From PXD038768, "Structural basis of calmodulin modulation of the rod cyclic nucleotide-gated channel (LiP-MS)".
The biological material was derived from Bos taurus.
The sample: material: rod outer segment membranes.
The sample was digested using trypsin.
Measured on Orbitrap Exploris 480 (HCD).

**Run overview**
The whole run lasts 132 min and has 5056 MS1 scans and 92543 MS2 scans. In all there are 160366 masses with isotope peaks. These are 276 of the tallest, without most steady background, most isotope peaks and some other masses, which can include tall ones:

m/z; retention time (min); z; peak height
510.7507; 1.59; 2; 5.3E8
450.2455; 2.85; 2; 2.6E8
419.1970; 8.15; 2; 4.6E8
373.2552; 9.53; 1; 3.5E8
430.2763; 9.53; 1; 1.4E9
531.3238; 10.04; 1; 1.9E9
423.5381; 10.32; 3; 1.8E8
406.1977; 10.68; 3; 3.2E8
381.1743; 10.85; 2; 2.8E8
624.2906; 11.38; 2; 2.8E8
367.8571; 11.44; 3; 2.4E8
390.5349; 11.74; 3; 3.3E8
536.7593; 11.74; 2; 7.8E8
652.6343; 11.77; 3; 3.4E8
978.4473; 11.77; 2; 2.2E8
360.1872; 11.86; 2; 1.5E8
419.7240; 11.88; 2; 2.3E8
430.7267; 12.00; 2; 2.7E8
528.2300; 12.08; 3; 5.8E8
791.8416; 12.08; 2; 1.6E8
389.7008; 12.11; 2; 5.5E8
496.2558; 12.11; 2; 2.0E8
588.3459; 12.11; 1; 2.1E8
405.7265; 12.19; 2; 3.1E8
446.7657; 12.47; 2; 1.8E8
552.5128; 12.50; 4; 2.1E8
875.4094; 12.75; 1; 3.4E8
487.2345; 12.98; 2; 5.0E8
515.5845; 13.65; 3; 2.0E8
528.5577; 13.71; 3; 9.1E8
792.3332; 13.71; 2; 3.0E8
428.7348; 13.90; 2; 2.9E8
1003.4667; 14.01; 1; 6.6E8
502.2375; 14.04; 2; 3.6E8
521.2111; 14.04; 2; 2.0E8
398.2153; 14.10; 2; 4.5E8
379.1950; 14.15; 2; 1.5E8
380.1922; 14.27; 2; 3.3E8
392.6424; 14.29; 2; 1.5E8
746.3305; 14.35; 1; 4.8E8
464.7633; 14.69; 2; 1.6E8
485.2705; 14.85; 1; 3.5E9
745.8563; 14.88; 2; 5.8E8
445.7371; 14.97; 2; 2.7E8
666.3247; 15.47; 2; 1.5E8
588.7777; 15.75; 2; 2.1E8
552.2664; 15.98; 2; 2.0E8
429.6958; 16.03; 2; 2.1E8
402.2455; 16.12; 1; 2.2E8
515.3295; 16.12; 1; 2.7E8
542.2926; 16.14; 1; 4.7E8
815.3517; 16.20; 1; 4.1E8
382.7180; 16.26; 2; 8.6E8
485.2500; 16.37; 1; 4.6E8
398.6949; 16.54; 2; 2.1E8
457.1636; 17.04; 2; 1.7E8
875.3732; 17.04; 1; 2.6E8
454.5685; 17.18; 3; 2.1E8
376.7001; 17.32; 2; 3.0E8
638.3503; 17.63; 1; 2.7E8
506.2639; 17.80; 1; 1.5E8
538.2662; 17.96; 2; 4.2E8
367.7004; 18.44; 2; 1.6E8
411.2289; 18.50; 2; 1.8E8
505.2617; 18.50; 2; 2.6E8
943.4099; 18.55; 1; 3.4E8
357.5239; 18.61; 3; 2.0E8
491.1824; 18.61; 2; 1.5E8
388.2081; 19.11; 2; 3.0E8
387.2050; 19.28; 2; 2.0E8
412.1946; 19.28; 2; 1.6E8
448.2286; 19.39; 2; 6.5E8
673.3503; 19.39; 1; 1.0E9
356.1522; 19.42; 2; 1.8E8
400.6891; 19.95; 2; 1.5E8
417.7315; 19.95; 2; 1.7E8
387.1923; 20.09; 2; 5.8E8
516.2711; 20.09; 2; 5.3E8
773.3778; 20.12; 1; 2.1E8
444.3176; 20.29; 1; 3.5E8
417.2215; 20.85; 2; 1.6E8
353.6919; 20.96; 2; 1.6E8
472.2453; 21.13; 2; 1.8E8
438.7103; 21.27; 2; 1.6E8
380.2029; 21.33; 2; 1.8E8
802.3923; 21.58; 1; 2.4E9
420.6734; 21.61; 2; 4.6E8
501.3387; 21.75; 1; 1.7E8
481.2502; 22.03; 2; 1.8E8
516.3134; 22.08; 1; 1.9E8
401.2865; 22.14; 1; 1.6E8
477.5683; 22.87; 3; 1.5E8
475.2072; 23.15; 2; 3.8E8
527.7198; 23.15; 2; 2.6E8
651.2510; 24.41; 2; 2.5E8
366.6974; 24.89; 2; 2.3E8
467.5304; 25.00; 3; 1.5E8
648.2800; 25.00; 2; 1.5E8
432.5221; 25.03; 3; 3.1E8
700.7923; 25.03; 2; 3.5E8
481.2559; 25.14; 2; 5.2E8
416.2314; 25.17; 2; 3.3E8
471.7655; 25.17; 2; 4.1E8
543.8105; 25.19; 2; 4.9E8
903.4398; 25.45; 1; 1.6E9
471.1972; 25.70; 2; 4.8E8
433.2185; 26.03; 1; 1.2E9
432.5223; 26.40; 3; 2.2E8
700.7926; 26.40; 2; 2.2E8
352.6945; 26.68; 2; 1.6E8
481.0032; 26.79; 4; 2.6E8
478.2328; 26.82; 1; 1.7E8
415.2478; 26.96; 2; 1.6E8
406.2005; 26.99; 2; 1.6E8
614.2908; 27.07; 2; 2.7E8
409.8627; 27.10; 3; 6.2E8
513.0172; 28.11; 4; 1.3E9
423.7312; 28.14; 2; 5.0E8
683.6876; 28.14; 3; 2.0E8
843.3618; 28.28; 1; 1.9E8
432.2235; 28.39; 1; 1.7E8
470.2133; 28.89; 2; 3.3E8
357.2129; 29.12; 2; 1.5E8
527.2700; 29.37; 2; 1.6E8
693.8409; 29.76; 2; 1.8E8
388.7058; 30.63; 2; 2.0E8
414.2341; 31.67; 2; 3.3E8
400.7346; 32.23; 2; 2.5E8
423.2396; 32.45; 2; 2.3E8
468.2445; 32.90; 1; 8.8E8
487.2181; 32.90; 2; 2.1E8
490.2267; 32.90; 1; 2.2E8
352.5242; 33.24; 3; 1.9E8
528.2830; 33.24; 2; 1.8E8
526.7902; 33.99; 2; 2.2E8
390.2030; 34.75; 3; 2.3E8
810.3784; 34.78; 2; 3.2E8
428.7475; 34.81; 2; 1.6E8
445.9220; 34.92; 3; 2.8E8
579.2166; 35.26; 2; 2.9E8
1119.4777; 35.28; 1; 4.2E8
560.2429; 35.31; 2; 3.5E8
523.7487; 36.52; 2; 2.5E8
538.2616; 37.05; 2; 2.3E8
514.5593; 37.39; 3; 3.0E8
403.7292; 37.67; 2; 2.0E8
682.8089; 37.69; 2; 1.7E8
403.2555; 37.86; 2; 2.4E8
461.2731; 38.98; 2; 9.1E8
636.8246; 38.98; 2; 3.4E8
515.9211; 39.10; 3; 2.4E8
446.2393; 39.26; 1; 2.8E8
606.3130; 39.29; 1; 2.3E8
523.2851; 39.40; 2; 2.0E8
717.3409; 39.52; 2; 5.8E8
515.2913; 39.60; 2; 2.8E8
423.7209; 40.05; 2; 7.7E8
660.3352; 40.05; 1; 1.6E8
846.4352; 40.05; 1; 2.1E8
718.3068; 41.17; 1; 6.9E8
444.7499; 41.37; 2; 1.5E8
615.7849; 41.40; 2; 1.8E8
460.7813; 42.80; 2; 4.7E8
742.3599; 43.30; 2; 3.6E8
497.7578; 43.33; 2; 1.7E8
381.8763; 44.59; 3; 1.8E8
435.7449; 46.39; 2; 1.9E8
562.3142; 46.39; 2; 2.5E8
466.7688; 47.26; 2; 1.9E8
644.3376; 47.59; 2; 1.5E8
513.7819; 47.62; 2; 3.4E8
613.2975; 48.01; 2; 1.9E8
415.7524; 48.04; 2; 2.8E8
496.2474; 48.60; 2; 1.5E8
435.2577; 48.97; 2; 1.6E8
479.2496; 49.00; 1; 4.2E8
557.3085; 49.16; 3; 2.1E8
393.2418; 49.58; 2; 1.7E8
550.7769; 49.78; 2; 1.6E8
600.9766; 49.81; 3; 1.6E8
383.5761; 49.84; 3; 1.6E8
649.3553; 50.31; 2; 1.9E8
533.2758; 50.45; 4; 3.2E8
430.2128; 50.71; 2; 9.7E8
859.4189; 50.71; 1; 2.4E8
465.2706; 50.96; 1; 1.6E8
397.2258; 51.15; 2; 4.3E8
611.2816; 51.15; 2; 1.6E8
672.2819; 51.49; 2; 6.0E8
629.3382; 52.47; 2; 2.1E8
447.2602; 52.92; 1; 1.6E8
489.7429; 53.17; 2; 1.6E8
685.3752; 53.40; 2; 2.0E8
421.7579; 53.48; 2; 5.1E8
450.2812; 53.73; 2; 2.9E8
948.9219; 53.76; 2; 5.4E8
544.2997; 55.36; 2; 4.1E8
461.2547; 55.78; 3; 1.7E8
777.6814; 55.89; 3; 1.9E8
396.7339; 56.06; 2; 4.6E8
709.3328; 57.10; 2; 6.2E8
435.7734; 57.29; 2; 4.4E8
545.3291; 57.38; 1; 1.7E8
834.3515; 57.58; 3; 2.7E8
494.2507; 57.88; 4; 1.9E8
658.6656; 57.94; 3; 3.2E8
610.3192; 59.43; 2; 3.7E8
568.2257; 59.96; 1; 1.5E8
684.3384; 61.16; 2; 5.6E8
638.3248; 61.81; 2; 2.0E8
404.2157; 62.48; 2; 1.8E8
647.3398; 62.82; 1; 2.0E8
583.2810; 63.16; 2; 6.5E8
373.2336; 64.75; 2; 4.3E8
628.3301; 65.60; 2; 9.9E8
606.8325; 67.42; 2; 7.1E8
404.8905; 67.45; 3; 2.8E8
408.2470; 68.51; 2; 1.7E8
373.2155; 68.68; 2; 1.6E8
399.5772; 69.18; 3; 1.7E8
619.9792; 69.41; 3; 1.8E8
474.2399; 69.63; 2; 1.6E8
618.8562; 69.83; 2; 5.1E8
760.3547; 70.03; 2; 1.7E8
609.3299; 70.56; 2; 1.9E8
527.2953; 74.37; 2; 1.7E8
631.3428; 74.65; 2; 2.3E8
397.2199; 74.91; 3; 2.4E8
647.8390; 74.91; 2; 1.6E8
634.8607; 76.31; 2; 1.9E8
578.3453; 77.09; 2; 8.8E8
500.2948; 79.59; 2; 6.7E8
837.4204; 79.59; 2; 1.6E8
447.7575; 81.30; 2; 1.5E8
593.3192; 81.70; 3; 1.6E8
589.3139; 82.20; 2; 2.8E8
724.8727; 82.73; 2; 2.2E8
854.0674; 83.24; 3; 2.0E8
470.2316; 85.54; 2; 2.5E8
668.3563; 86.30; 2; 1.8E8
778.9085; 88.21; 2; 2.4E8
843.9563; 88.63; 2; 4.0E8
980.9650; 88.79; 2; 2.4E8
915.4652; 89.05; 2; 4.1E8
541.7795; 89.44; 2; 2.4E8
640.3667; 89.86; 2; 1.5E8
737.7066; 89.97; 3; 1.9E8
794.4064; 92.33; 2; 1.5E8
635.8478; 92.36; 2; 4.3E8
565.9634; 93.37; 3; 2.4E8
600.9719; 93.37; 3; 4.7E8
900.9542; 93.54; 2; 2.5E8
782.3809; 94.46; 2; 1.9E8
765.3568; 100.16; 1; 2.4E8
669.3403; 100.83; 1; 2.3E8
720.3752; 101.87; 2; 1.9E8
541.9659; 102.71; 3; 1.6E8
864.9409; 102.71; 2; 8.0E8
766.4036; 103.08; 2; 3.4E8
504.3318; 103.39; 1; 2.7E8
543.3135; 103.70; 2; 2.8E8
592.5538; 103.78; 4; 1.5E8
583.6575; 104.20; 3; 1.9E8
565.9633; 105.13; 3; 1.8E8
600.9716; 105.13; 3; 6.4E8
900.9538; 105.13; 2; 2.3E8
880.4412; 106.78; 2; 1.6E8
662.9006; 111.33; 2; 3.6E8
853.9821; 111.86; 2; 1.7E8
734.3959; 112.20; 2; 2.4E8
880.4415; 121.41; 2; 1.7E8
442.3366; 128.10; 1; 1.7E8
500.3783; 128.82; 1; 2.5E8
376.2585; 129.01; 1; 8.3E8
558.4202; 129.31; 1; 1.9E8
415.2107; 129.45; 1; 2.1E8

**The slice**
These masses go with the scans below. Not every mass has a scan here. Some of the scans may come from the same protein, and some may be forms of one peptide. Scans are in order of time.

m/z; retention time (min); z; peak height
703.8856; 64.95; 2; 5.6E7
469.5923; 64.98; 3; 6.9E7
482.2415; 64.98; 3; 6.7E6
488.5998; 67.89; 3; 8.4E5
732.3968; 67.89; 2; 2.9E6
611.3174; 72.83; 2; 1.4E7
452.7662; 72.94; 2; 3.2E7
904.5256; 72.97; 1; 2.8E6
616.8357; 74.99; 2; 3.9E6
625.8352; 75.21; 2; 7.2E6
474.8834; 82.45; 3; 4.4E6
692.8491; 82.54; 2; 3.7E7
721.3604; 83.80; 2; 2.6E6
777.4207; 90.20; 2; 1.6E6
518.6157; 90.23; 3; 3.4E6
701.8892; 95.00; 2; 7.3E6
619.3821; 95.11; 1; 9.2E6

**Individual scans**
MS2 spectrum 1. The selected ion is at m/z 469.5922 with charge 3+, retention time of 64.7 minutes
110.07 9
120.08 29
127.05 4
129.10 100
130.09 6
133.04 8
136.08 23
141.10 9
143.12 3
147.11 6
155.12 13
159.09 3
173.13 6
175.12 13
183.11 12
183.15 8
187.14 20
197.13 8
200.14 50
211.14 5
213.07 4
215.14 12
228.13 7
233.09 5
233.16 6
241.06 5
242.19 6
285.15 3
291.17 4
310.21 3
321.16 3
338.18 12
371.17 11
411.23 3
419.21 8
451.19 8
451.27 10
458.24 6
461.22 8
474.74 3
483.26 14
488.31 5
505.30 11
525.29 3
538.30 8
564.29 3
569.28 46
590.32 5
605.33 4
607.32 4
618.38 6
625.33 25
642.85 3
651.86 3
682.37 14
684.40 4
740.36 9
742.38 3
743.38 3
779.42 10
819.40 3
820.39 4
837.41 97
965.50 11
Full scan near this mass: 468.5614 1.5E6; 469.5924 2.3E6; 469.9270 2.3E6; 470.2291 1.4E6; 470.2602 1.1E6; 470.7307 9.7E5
Match: NLTLKPDSSLYR, confident
From: Regulator of G-protein signaling 9 (RGS9, O46469)
Identified fragments: 136.08 imm Y; 175.12 y1; 187.14 int. LT-CO; 197.13 int. LT-H2O; 200.14 a2; 215.14 int. LT; 228.13 b2; 242.19 int. LK; 321.16 y2-NH3; 338.18 y2; 419.21 y7++; 451.27 y3; 474.74 y8-NH3++; 483.26 y8++; 538.30 y4; 590.32 y10++; 607.32 y5-H2O; 625.33 y5; 740.36 y6; 819.40 y7-H2O; 820.39 y7-NH3; 837.41 y7; 965.50 y8

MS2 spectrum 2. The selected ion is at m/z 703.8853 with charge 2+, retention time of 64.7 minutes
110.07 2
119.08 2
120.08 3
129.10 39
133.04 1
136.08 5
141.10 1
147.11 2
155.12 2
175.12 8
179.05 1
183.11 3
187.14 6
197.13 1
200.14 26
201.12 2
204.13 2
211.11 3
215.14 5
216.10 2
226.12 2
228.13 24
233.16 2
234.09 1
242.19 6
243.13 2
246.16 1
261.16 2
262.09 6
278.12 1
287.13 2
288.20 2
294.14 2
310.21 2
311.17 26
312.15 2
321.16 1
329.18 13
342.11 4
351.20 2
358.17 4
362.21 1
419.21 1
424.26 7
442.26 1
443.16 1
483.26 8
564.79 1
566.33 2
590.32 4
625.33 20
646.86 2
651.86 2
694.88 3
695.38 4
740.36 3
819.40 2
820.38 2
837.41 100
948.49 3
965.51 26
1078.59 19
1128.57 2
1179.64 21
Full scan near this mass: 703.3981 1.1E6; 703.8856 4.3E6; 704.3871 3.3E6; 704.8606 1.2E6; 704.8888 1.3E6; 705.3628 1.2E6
The same neutral mass as scan 1, in a different charge state and at about the same time. Shared peaks include scan 1's y1, y5, y6, y7, y7++, y8, y8++ and y10++.
Match: NLTLKPDSSLYR, confident
From: Regulator of G-protein signaling 9 (RGS9, O46469)
Identified fragments: 136.08 imm Y; 175.12 y1; 183.11 int. SL-H2O; 187.14 int. LT-CO; 197.13 int. LT-H2O; 200.14 a2; 201.12 int. SL; 211.11 b2-NH3; 215.14 int. LT; 228.13 b2; 242.19 int. LK; 311.17 b3-H2O; 312.15 b3-NH3; 321.16 y2-NH3; 329.18 b3; 419.21 y7++; 424.26 b4-H2O; 442.26 b4; 483.26 y8++; 590.32 y10++; 625.33 y5; 646.86 y11++; 694.88 precursor-H2O++; 695.38 precursor-NH3++; 740.36 y6; 819.40 y7-H2O; 820.38 y7-NH3; 837.41 y7; 948.49 y8-NH3; 965.51 y8; 1078.59 y9; 1179.64 y10

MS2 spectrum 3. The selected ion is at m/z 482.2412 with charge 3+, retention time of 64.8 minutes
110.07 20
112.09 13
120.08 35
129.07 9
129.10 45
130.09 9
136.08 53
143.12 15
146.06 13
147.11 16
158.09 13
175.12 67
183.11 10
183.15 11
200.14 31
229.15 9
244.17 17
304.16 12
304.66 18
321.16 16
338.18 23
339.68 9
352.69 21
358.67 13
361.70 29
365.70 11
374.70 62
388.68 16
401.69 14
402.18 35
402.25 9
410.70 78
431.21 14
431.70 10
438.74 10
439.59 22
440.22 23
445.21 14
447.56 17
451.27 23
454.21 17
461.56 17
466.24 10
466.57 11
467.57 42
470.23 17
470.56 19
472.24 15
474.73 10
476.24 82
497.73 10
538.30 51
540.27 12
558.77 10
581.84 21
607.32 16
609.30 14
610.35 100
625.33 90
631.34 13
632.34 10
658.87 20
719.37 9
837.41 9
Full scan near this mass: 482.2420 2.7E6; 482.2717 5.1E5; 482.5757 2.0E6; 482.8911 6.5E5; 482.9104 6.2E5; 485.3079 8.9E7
Against scan 2, this peptide measures about 37.95 Da heavier. Shared peaks include that scan's y1 and y5. Shifted by that mass, divided by the ion's charge: that scan's y10++ to 609.30.
Match: NLTLKPDSSLYR + a calcium ion in place of two protons (+37.947 Da) (site open), probable
From: Regulator of G-protein signaling 9 (RGS9, O46469)
Identified fragments: 112.09 imm R-NH3; 136.08 imm Y; 158.09 y1-NH3; 175.12 y1; 200.14 a2; 304.16 y5-H2O++; 304.66 y5-NH3++; 321.16 y2-NH3; 338.18 y2; 401.69 b7-H2O++; 402.18 b7-NH3++; 410.70 b7++; 445.21 b8-H2O++; 451.27 y3; 454.21 b8++; 476.24 precursor-H2O+++; 497.73 b9++; 538.30 y4; 558.77 y9++; 607.32 y5-H2O; 609.30 y10++; 625.33 y5

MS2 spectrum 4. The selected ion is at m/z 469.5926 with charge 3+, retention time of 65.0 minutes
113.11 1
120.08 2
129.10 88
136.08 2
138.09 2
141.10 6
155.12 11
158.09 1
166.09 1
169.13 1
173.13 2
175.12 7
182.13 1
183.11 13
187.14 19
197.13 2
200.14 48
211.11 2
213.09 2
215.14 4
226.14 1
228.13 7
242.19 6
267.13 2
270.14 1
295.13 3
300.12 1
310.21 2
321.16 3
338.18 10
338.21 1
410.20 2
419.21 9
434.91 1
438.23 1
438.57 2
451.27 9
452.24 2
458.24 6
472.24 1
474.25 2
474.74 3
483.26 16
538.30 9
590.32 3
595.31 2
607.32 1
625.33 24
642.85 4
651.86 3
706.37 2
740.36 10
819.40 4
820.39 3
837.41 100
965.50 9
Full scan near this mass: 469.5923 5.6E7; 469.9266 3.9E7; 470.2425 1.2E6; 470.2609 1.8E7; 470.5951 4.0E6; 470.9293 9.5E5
The same neutral mass as scan 2, at another charge and at about the same time. Shared peaks include that scan's y1, y5, y6, y7, y7++, y8, y8++ and y10++.
Match: NLTLKPDSSLYR, confident
From: Regulator of G-protein signaling 9 (RGS9, O46469)
Identified fragments: 136.08 imm Y; 158.09 y1-NH3; 175.12 y1; 187.14 int. LT-CO; 197.13 int. LT-H2O; 200.14 a2; 211.11 b2-NH3; 213.09 int. PD; 215.14 int. LT; 226.14 y3++; 228.13 b2; 242.19 int. LK; 300.12 int. PDS; 321.16 y2-NH3; 338.18 y2; 410.20 y7-H2O++; 419.21 y7++; 451.27 y3; 474.25 y8-H2O++; 474.74 y8-NH3++; 483.26 y8++; 538.30 y4; 590.32 y10++; 607.32 y5-H2O; 625.33 y5; 740.36 y6; 819.40 y7-H2O; 820.39 y7-NH3; 837.41 y7; 965.50 y8

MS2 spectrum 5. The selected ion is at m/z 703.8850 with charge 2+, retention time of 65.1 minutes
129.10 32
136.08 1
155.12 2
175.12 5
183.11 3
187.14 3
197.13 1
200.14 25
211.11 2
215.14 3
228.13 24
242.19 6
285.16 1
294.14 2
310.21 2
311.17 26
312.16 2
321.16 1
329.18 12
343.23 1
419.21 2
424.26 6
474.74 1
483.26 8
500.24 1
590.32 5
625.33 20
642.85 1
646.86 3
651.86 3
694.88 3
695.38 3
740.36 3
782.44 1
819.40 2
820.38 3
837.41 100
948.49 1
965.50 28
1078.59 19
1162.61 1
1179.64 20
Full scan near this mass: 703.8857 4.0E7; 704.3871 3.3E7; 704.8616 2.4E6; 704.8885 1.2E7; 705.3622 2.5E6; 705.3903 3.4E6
The same neutral mass as scan 4, at another charge and at about the same time. Recurring here: that scan's y1, y5, y6, y7, y7++, y8, y8++ and y10++.
Match: NLTLKPDSSLYR, confident
From: Regulator of G-protein signaling 9 (RGS9, O46469)
Identified fragments: 136.08 imm Y; 175.12 y1; 187.14 int. LT-CO; 197.13 int. LT-H2O; 200.14 a2; 211.11 b2-NH3; 215.14 int. LT; 228.13 b2; 242.19 int. LK; 311.17 b3-H2O; 312.16 b3-NH3; 321.16 y2-NH3; 329.18 b3; 343.23 int. TLK; 419.21 y7++; 424.26 b4-H2O; 474.74 y8-NH3++; 483.26 y8++; 500.24 int. PDSSL; 590.32 y10++; 625.33 y5; 646.86 y11++; 694.88 precursor-H2O++; 695.38 precursor-NH3++; 740.36 y6; 782.44 b7; 819.40 y7-H2O; 820.38 y7-NH3; 837.41 y7; 965.50 y8; 1078.59 y9; 1162.61 y10-NH3; 1179.64 y10

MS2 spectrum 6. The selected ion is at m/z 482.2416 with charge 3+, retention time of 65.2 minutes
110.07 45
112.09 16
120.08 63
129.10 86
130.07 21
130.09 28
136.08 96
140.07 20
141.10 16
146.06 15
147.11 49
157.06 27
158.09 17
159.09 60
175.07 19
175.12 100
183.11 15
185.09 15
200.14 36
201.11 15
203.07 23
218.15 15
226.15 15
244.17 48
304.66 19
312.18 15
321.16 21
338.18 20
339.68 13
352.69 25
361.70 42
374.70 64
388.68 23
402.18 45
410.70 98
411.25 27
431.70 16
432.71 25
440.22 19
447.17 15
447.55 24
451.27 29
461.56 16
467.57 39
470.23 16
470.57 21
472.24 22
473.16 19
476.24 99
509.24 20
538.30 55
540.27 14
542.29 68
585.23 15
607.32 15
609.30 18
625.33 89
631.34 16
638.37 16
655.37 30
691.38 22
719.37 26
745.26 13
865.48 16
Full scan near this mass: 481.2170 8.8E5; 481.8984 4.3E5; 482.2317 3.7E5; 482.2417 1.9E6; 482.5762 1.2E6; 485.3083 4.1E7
The same precursor as scan 3 and at about the same time. Recurring here: that scan's b7++, y1, y2, y3, y4, y5 and y10++.
Match: NLTLKPDSSLYR with a calcium ion in place of two protons (+37.947 Da) (unlocalised), probable
From: Regulator of G-protein signaling 9 (RGS9, O46469)
Identified fragments: 112.09 imm R-NH3; 136.08 imm Y; 158.09 y1-NH3; 175.12 y1; 200.14 a2; 304.66 y5-NH3++; 321.16 y2-NH3; 338.18 y2; 402.18 b7-NH3++; 410.70 b7++; 451.27 y3; 476.24 precursor-H2O+++; 538.30 y4; 607.32 y5-H2O; 609.30 y10++; 625.33 y5

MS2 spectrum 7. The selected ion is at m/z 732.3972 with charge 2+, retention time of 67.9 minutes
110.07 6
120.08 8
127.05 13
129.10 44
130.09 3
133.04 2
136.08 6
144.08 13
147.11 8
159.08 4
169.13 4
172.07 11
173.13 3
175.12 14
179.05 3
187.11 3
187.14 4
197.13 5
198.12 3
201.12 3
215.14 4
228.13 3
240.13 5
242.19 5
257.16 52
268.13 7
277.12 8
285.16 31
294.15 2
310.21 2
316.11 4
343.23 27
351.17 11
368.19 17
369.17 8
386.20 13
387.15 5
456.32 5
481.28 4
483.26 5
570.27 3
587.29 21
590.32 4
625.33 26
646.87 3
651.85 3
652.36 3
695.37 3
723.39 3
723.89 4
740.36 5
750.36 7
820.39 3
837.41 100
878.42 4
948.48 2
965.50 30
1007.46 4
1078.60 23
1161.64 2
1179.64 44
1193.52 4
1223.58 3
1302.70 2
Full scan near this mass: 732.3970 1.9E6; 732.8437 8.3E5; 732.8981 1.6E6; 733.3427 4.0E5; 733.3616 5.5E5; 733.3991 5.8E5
Against scan 2, this peptide measures about 57.02 Da heavier. Recurring here: scan 2's y6, y7, y8, y8++, y9, y10, y10++ and y11++. Shifted by that mass: scan 2's b2 to 285.16, b3 to 386.20.
Match: [Carbamidomethyl]-NLTLKPDSSLYR, likely
From: Regulator of G-protein signaling 9 (RGS9, O46469), if the peptide is right
Identified fragments: 136.08 imm Y; 144.08 a1; 172.07 b1; 173.13 int. SL-CO; 175.12 y1; 187.14 int. LT-CO; 197.13 int. LT-H2O; 201.12 int. SL; 215.14 int. LT; 242.19 int. LK; 257.16 a2; 268.13 b2-NH3; 285.16 b2; 343.23 int. TLK; 368.19 b3-H2O; 369.17 b3-NH3; 386.20 b3; 387.15 int. PDSS; 456.32 int. LTLK; 481.28 b4-H2O; 483.26 y8++; 590.32 y10++; 625.33 y5; 646.87 y11++; 723.39 precursor-H2O++; 723.89 precursor-NH3++; 740.36 y6; 820.39 y7-NH3; 837.41 y7; 948.48 y8-NH3; 965.50 y8; 1078.60 y9; 1161.64 y10-H2O; 1179.64 y10

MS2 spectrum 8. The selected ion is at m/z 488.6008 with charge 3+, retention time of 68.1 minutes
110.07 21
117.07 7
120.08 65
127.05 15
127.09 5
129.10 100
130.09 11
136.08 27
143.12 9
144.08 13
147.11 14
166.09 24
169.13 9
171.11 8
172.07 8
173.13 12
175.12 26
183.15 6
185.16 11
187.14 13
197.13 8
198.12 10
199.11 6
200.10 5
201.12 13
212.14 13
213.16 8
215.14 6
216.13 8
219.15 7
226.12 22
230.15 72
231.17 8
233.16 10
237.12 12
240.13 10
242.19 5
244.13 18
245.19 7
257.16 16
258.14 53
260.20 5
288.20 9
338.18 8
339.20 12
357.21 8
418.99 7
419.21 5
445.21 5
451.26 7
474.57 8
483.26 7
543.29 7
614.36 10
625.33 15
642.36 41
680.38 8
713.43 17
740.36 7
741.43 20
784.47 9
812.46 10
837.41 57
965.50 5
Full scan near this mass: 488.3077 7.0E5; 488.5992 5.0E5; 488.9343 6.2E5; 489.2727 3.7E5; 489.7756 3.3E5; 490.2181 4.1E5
Against scan 2, this peptide measures about 57.02 Da heavier. The peaks in common include that scan's y1, y5, y6, y7, y7++, y8 and y8++.
Match: [Carbamidomethyl]-NLTLKPDSSLYR, probable
From: Regulator of G-protein signaling 9 (RGS9, O46469)
Identified fragments: 136.08 imm Y; 144.08 a1; 172.07 b1; 175.12 y1; 257.16 a2; 338.18 y2; 419.21 y7++; 451.26 y3; 483.26 y8++; 625.33 y5; 740.36 y6; 837.41 y7; 965.50 y8

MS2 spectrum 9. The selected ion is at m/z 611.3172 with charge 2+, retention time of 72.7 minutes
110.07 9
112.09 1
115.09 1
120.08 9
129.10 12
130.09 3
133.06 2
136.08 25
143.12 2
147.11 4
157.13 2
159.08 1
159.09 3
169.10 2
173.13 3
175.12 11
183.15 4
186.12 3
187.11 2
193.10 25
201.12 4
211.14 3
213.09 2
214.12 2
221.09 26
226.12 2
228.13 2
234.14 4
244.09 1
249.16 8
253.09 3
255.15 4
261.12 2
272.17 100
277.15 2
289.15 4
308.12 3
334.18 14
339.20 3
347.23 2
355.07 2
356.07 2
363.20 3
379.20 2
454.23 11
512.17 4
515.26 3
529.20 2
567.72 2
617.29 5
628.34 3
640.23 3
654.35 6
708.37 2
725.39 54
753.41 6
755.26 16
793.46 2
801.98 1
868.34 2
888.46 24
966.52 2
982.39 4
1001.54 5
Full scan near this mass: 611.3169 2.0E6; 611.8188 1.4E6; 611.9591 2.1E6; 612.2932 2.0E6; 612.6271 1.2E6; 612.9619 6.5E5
Match: GYIYPLQDPR, confident
From: Regulator of G-protein signaling 9 (RGS9, O46469)
Identified fragments: 112.09 imm R-NH3; 136.08 imm Y; 175.12 y1; 183.15 int. PL-CO; 193.10 a2; 211.14 int. PL; 213.09 int. DP; 221.09 b2; 244.09 int. QD; 249.16 int. YI-CO; 255.15 y2-NH3; 261.12 int. YP; 272.17 y2; 277.15 int. YI; 334.18 b3; 339.20 int. PLQ; 363.20 y6++; 454.23 int. PLQD; 515.26 y4; 628.34 y5; 708.37 y6-NH3; 725.39 y6; 888.46 y7; 1001.54 y8

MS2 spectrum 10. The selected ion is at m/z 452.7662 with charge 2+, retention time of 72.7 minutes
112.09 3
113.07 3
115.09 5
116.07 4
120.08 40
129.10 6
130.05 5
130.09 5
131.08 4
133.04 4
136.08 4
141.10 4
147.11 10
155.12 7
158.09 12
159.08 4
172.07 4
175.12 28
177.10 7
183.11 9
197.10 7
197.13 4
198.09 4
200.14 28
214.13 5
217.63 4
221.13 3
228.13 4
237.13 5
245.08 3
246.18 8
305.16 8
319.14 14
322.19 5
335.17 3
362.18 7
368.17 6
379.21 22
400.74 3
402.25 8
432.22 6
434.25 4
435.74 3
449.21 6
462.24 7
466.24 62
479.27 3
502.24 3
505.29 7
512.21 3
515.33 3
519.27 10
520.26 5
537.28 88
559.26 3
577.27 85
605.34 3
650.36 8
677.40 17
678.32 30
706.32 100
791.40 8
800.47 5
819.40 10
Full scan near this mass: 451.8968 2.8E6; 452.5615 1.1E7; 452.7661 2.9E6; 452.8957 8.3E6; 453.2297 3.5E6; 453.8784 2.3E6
Match: unidentified

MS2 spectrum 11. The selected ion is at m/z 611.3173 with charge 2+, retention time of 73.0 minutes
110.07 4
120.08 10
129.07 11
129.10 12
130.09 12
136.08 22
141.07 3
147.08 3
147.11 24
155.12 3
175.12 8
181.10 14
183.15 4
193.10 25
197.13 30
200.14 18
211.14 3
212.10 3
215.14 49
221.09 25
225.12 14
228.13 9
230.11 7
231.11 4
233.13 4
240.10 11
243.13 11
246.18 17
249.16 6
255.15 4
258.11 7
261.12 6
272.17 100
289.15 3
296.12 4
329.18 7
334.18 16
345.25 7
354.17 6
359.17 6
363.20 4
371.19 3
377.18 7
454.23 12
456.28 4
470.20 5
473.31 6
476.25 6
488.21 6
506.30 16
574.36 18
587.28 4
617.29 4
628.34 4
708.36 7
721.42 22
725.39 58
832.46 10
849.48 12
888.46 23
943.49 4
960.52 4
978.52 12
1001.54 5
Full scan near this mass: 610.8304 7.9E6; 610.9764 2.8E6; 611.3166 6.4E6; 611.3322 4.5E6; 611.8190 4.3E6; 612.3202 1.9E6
The same precursor as scan 9 and at about the same time. The peaks in common include scan 9's b3, y1, y2, y5, y6, y6++, y7 and y8.
Match: GYIYPLQDPR, confident
From: Regulator of G-protein signaling 9 (RGS9, O46469)
Identified fragments: 136.08 imm Y; 175.12 y1; 193.10 a2; 221.09 b2; 255.15 y2-NH3; 272.17 y2; 334.18 b3; 363.20 y6++; 454.23 int. PLQD; 628.34 y5; 725.39 y6; 888.46 y7; 1001.54 y8

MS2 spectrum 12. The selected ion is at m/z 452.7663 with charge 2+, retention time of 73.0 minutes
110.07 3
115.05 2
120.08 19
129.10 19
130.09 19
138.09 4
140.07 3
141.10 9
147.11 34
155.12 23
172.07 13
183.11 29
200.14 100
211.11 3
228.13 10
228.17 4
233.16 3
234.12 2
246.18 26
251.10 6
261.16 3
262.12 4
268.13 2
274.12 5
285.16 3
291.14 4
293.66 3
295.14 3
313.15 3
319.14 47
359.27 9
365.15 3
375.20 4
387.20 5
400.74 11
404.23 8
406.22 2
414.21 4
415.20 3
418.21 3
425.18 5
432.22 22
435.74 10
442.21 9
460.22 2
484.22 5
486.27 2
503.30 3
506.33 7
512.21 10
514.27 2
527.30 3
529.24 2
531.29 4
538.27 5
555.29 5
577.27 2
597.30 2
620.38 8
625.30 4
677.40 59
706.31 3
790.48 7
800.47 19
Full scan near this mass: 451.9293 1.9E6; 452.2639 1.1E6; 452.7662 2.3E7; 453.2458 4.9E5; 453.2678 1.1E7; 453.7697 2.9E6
Match: NLGNFIVK, confident
From: Regulator of G-protein signaling 9 (RGS9, O46469)
Identified fragments: 120.08 imm F; 129.10 y1-H2O; 130.09 y1-NH3; 147.11 y1; 172.07 int. GN; 200.14 a2; 211.11 b2-NH3; 228.13 b2; 228.17 y2-H2O; 233.16 int. FI-CO; 234.12 int. NF-CO; 246.18 y2; 261.16 int. FI; 262.12 int. NF; 268.13 b3-NH3; 285.16 b3; 319.14 int. GNF; 359.27 y3; 375.20 int. NFI; 432.22 int. LGNF; 506.33 y4; 529.24 b5-NH3; 620.38 y5; 677.40 y6; 790.48 y7

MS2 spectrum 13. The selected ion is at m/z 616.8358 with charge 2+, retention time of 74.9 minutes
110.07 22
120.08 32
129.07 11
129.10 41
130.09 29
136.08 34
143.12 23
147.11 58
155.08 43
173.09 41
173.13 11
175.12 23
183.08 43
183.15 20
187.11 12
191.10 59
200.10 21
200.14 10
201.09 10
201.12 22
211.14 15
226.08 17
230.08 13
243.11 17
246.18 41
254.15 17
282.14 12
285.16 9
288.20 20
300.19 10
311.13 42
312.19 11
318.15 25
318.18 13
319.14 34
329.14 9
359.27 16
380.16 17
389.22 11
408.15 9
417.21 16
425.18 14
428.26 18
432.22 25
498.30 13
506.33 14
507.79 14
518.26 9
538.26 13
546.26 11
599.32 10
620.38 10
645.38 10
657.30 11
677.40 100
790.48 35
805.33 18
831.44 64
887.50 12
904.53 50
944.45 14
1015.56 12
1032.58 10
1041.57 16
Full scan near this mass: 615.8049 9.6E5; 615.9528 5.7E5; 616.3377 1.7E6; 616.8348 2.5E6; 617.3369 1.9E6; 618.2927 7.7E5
Against scan 12, this peptide measures about 328.14 Da heavier. Recurring here: that scan's y1, y2, y3, y4, y5, y6 and y7.
Match: EAQNLGNFIVK, confident
From: Regulator of G-protein signaling 9 (RGS9, O46469)
Identified fragments: 120.08 imm F; 129.10 y1-H2O; 130.09 y1-NH3; 147.11 y1; 173.09 a2; 183.08 b2-H2O; 200.10 int. AQ; 201.09 b2; 243.11 int. QN; 246.18 y2; 285.16 int. NLG; 311.13 b3-H2O; 319.14 int. GNF; 329.14 b3; 359.27 y3; 425.18 b4-H2O; 432.22 int. LGNF; 506.33 y4; 538.26 b5-H2O; 620.38 y5; 677.40 y6; 790.48 y7; 887.50 y8-NH3; 904.53 y8; 1015.56 y9-NH3; 1032.58 y9

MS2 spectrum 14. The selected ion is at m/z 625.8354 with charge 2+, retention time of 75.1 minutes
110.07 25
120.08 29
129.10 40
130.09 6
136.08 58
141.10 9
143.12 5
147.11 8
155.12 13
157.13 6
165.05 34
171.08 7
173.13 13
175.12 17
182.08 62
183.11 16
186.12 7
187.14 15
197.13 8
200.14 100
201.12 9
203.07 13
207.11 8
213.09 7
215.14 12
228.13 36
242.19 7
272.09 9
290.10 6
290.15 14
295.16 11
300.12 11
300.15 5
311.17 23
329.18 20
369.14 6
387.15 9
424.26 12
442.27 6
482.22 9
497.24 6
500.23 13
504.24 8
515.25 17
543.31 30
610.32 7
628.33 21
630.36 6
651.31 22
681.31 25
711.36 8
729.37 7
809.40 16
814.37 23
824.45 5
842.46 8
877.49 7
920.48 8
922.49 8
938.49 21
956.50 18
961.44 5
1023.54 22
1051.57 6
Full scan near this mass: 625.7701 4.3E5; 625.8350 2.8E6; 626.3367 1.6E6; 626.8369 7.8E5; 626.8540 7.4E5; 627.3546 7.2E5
Compared with scan 1, the neutral mass is about 156.10 Da lighter. Recurring here: that scan's b2. Moved by the same mass: scan 1's y2 to 182.08 (y1 here), y3 to 295.16 (y2 here), y7 to 681.31 (y6 here), y8 to 809.40 (y7 here).
Match: NLTLKPDSSLY, confident
From: Regulator of G-protein signaling 9 (RGS9, O46469)
Identified fragments: 136.08 imm Y; 173.13 int. SL-CO; 182.08 y1; 183.11 int. SL-H2O; 187.14 int. LT-CO; 197.13 int. LT-H2O; 200.14 a2; 201.12 int. SL; 203.07 int. DS; 213.09 int. PD; 215.14 int. LT; 228.13 b2; 242.19 int. LK; 272.09 int. DSS-H2O; 290.10 int. DSS; 295.16 y2; 300.12 int. PDS; 311.17 b3-H2O; 329.18 b3; 387.15 int. PDSS; 424.26 b4-H2O; 442.27 b4; 500.23 int. PDSSL; 681.31 y6; 809.40 y7; 922.49 y8; 938.49 b9-H2O; 956.50 b9; 1023.54 y9

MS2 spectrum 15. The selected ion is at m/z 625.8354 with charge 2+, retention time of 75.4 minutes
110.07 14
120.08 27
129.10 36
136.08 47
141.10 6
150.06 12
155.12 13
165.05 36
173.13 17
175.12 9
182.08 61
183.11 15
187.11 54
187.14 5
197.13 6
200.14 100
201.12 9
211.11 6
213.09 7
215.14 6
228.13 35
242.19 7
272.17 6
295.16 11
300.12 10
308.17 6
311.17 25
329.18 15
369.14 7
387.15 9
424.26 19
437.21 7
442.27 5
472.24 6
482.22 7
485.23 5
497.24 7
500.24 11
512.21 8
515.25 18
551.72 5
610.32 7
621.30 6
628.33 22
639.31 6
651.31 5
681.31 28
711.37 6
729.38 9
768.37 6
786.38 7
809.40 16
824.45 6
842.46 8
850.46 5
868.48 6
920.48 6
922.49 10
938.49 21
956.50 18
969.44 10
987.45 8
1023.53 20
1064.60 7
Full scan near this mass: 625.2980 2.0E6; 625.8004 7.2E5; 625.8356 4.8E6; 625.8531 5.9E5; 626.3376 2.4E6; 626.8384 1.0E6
Same precursor as scan 14 and at about the same time. Recurring here: scan 14's b4, b9, y1, y2, y6, y7, y8 and y9.
Match: NLTLKPDSSLY, confident
From: Regulator of G-protein signaling 9 (RGS9, O46469)
Identified fragments: 136.08 imm Y; 173.13 int. SL-CO; 182.08 y1; 183.11 int. SL-H2O; 187.14 int. LT-CO; 197.13 int. LT-H2O; 200.14 a2; 201.12 int. SL; 211.11 b2-NH3; 213.09 int. PD; 215.14 int. LT; 228.13 b2; 242.19 int. LK; 295.16 y2; 300.12 int. PDS; 311.17 b3-H2O; 329.18 b3; 387.15 int. PDSS; 424.26 b4-H2O; 442.27 b4; 500.24 int. PDSSL; 681.31 y6; 809.40 y7; 922.49 y8; 938.49 b9-H2O; 956.50 b9; 1023.53 y9

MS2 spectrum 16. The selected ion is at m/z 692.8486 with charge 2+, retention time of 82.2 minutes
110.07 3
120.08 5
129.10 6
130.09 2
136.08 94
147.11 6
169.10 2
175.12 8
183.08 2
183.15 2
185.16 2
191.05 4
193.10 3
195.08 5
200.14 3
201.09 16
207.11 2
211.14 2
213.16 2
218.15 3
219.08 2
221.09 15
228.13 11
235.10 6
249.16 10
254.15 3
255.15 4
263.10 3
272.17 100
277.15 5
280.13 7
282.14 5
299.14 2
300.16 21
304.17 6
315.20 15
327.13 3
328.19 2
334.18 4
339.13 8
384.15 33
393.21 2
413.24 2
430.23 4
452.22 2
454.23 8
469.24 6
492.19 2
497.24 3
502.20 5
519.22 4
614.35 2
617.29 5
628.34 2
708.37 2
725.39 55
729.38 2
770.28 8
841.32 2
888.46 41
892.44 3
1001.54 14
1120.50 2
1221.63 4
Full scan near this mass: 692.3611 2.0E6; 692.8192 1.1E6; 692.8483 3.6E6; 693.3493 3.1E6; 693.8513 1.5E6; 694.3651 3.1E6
Relative to scan 11, this peptide measures about 163.06 Da heavier. The peaks in common include that scan's y1, y2, y5, y6, y7 and y8. Moved by the same mass: scan 11's b2 to 384.15 (b3 here), b3 to 497.24 (b4 here).
Match: YGYIYPLQDPR, confident
From: Regulator of G-protein signaling 9 (RGS9, O46469)
Identified fragments: 136.08 imm Y; 175.12 y1; 183.15 int. PL-CO; 193.10 a2; 211.14 int. PL; 221.09 b2; 249.16 int. YI-CO; 255.15 y2-NH3; 272.17 y2; 277.15 int. YI; 334.18 int. GYI; 384.15 b3; 454.23 int. PLQD; 469.24 a4; 497.24 b4; 628.34 y5; 708.37 y6-NH3; 725.39 y6; 888.46 y7; 1001.54 y8; 1221.63 y10

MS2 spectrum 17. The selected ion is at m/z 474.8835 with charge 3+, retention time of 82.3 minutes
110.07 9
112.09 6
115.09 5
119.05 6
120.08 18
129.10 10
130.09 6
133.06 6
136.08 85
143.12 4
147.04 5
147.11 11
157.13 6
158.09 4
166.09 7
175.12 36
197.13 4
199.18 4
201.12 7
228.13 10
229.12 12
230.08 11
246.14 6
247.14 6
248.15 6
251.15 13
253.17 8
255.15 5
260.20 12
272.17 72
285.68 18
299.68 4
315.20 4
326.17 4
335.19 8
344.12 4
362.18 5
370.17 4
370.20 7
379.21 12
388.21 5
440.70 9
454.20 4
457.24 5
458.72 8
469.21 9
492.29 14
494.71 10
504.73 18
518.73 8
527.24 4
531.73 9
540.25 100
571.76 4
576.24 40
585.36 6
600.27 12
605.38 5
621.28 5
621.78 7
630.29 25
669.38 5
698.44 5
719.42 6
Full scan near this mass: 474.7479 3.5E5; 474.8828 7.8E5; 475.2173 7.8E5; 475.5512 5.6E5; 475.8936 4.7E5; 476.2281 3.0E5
Match: no reliable match

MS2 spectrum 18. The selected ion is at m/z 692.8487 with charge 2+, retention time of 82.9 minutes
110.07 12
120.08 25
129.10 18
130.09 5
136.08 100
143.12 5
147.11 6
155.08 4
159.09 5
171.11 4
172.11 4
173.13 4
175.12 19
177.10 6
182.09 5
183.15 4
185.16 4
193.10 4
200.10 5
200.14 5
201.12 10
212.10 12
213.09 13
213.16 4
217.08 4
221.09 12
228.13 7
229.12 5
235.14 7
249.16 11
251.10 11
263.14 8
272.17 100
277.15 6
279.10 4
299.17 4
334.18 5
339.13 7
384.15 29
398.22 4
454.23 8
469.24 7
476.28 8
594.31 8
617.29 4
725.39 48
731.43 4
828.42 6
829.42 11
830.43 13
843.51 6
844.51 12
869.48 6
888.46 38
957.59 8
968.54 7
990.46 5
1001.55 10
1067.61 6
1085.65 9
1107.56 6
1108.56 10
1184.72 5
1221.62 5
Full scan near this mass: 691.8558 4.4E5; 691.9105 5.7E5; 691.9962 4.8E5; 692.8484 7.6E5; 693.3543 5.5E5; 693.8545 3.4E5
The same precursor as scan 16. Shared peaks include that scan's b2, b3, y1, y2, y6, y7, y8 and y10.
Match: YGYIYPLQDPR, confident
From: Regulator of G-protein signaling 9 (RGS9, O46469)
Identified fragments: 136.08 imm Y; 175.12 y1; 193.10 a2; 213.09 int. DP; 221.09 b2; 249.16 int. YI-CO; 272.17 y2; 277.15 int. YI; 334.18 int. GYI; 384.15 b3; 454.23 int. PLQD; 725.39 y6; 888.46 y7; 1001.55 y8; 1221.62 y10

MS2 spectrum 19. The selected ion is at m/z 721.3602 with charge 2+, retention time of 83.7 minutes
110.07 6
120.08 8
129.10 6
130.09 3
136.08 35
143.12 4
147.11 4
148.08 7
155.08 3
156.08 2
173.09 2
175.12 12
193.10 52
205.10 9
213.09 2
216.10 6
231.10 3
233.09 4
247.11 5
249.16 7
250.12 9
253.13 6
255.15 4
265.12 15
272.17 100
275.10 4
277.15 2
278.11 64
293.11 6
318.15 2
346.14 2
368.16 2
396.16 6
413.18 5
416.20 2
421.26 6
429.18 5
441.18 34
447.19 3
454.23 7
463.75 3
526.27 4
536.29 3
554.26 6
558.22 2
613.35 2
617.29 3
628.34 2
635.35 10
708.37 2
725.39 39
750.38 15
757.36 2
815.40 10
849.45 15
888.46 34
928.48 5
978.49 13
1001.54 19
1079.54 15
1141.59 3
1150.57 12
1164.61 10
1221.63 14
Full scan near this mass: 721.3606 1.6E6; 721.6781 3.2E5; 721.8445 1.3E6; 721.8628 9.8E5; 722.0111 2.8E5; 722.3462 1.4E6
Compared with scan 18, this peptide measures about 57.02 Da heavier. The peaks in common include that scan's y1, y2, y6, y7, y8 and y10. Shifted by that mass: scan 18's b2 to 278.11, b3 to 441.18.
Match: [Carbamidomethyl]-YGYIYPLQDPR, probable
From: Regulator of G-protein signaling 9 (RGS9, O46469)
Identified fragments: 136.08 imm Y; 175.12 y1; 193.10 a1; 213.09 int. DP; 249.16 int. YI-CO; 250.12 a2; 255.15 y2-NH3; 272.17 y2; 277.15 int. YI; 278.11 b2; 413.18 a3; 441.18 b3; 454.23 int. PLQD; 526.27 a4; 554.26 b4; 628.34 y5; 708.37 y6-NH3; 725.39 y6; 888.46 y7; 1001.54 y8; 1164.61 y9; 1221.63 y10

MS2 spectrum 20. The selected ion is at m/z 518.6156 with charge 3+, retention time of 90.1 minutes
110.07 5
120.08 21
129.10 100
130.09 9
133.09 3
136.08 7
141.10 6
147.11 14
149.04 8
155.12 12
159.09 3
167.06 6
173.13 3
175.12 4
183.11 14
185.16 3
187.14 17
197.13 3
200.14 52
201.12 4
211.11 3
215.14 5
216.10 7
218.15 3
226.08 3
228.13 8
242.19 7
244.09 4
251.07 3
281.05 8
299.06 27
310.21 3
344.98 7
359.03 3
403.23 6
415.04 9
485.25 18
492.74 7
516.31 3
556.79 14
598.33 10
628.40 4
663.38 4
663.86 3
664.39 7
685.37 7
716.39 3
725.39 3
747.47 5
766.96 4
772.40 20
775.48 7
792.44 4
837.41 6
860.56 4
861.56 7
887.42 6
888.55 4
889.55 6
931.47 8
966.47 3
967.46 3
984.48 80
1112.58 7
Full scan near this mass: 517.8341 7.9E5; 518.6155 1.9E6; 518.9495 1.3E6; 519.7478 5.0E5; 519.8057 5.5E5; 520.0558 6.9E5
Relative to scan 2, this peptide measures about 147.07 Da heavier. Recurring here: that scan's b2. Shifted by that mass, divided by the ion's charge: scan 2's y5 to 772.40 (y6 here), y6 to 887.42 (y7 here), y7 to 984.48 (y8 here), y7++ to 492.74 (y8++ here), y8 to 1112.58 (y9 here).
Match: NLTLKPDSSLYRF, confident
From: Regulator of G-protein signaling 9 (RGS9, O46469)
Identified fragments: 120.08 imm F; 136.08 imm Y; 173.13 int. SL-CO; 183.11 int. SL-H2O; 187.14 int. LT-CO; 197.13 int. LT-H2O; 200.14 a2; 201.12 int. SL; 211.11 b2-NH3; 215.14 int. LT; 228.13 b2; 242.19 int. LK; 485.25 y3; 492.74 y8++; 556.79 y9++; 598.33 y4; 663.86 y11++; 685.37 y5; 772.40 y6; 887.42 y7; 966.47 y8-H2O; 967.46 y8-NH3; 984.48 y8; 1112.58 y9

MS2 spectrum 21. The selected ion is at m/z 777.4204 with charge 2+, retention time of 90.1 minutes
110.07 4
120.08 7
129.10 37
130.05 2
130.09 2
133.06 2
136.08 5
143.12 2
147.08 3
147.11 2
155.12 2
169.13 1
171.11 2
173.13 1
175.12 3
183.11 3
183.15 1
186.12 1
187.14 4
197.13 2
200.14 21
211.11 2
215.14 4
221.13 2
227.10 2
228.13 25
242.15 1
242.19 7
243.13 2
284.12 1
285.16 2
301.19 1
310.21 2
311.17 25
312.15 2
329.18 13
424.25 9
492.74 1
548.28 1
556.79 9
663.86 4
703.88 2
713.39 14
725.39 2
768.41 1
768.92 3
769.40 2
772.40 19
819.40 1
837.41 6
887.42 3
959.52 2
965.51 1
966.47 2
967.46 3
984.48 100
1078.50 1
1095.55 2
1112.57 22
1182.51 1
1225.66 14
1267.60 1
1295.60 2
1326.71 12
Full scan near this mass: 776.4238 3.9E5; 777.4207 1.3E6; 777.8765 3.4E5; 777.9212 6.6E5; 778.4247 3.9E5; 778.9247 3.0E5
The same neutral mass as scan 20, at another charge and at about the same time. The peaks in common include that scan's b2, y6, y7, y8, y8++, y9, y9++ and y11++.
Match: NLTLKPDSSLYRF, confident
From: Regulator of G-protein signaling 9 (RGS9, O46469)
Identified fragments: 120.08 imm F; 136.08 imm Y; 187.14 int. LT-CO; 197.13 int. LT-H2O; 200.14 a2; 211.11 b2-NH3; 215.14 int. LT; 228.13 b2; 242.19 int. LK; 301.19 a3; 311.17 b3-H2O; 312.15 b3-NH3; 329.18 b3; 424.25 b4-H2O; 492.74 y8++; 548.28 y9-NH3++; 556.79 y9++; 663.86 y11++; 768.41 precursor-H2O++; 772.40 y6; 887.42 y7; 966.47 y8-H2O; 967.46 y8-NH3; 984.48 y8; 1095.55 y9-NH3; 1112.57 y9; 1225.66 y10; 1326.71 y11

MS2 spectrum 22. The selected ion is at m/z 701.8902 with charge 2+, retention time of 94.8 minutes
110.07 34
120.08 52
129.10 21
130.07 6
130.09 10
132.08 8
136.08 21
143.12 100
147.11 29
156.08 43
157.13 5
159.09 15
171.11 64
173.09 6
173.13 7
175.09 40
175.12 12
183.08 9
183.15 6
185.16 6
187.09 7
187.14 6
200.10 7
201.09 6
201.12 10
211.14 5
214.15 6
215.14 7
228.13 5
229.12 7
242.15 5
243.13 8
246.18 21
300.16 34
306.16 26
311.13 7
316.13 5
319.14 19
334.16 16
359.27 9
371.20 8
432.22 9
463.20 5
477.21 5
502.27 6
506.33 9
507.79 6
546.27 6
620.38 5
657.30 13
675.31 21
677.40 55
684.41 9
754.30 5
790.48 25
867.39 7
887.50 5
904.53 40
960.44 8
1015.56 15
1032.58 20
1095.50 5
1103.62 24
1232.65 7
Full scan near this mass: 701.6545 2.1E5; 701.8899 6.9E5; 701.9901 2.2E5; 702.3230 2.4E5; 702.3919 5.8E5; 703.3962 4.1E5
Against scan 13, the neutral mass is about 170.11 Da heavier. Shared peaks include that scan's y2, y3, y4, y5, y6, y7, y8 and y9. Shifted by that mass: that scan's b2 to 371.20 (b4 here).
Match: GLEAQNLGNFIVK, confident
From: Regulator of G-protein signaling 9 (RGS9, O46469)
Identified fragments: 120.08 imm F; 129.10 y1-H2O; 130.09 y1-NH3; 143.12 a2; 147.11 y1; 171.11 b2; 173.09 int. EA-CO; 183.08 int. EA-H2O; 200.10 int. AQ; 201.09 int. EA; 215.14 int. LE-CO; 228.13 int. NL; 243.13 int. LE; 246.18 y2; 300.16 b3; 319.14 int. GNF; 359.27 y3; 371.20 b4; 432.22 int. LGNF; 506.33 y4; 620.38 y5; 677.40 y6; 790.48 y7; 887.50 y8-NH3; 904.53 y8; 1015.56 y9-NH3; 1032.58 y9; 1103.62 y10; 1232.65 y11

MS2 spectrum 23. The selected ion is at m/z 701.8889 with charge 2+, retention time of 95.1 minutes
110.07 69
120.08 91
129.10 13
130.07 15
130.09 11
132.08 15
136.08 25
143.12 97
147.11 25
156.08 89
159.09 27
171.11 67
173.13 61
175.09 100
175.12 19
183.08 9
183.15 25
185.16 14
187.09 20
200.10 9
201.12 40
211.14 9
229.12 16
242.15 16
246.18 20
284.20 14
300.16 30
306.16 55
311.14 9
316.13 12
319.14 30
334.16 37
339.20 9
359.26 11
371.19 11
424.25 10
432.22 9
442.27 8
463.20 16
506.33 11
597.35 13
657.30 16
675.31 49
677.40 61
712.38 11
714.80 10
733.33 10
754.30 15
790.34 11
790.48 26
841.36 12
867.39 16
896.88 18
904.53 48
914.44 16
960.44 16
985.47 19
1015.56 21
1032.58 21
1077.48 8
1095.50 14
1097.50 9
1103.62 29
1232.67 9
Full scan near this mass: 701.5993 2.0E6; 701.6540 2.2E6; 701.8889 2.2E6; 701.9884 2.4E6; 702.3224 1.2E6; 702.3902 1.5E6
The same precursor as scan 22 and at about the same time. The peaks in common include that scan's y3, y4, y6, y7, y8, y9, y10 and y11.
Match: GLEAQNLGNFIVK, confident
From: Regulator of G-protein signaling 9 (RGS9, O46469)
Identified fragments: 120.08 imm F; 129.10 y1-H2O; 130.09 y1-NH3; 143.12 a2; 147.11 y1; 171.11 b2; 246.18 y2; 300.16 b3; 319.14 int. GNF; 339.20 y6++; 359.26 y3; 371.19 b4; 432.22 int. LGNF; 506.33 y4; 677.40 y6; 790.48 y7; 904.53 y8; 1015.56 y9-NH3; 1032.58 y9; 1103.62 y10; 1232.67 y11

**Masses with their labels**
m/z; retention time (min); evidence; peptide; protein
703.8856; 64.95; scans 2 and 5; NLTLKPDSSLYR; RGS9
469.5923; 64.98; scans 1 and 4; NLTLKPDSSLYR; RGS9
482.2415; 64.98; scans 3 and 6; NLTLKPDSSLYR plus a calcium ion in place of two protons (+37.947 Da), site not determined; RGS9
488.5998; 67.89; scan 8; [Carbamidomethyl]-NLTLKPDSSLYR; RGS9
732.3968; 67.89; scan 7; [Carbamidomethyl]-NLTLKPDSSLYR (uncertain); RGS9, if the peptide is right
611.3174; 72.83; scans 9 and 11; GYIYPLQDPR; RGS9
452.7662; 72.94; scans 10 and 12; NLGNFIVK; RGS9
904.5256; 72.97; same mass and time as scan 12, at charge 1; NLGNFIVK; RGS9
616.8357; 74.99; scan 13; EAQNLGNFIVK; RGS9
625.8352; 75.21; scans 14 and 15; NLTLKPDSSLY; RGS9
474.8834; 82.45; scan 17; unknown; -
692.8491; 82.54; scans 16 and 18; YGYIYPLQDPR; RGS9
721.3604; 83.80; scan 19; [Carbamidomethyl]-YGYIYPLQDPR; RGS9
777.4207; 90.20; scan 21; NLTLKPDSSLYRF; RGS9
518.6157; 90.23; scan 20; NLTLKPDSSLYRF; RGS9
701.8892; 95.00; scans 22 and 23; GLEAQNLGNFIVK; RGS9
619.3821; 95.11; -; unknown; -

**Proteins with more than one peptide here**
- Scans 1, 2, 3, 4, 5, 6, 8, 9, 11, 12, 13, 14, 15, 16, 18, 19, 20, 21, 22 and 23: 8 peptides of Regulator of G-protein signaling 9 (RGS9, O46469). These scans cover residues 67-103 of its 484 residues. Scan 7 may belong here too.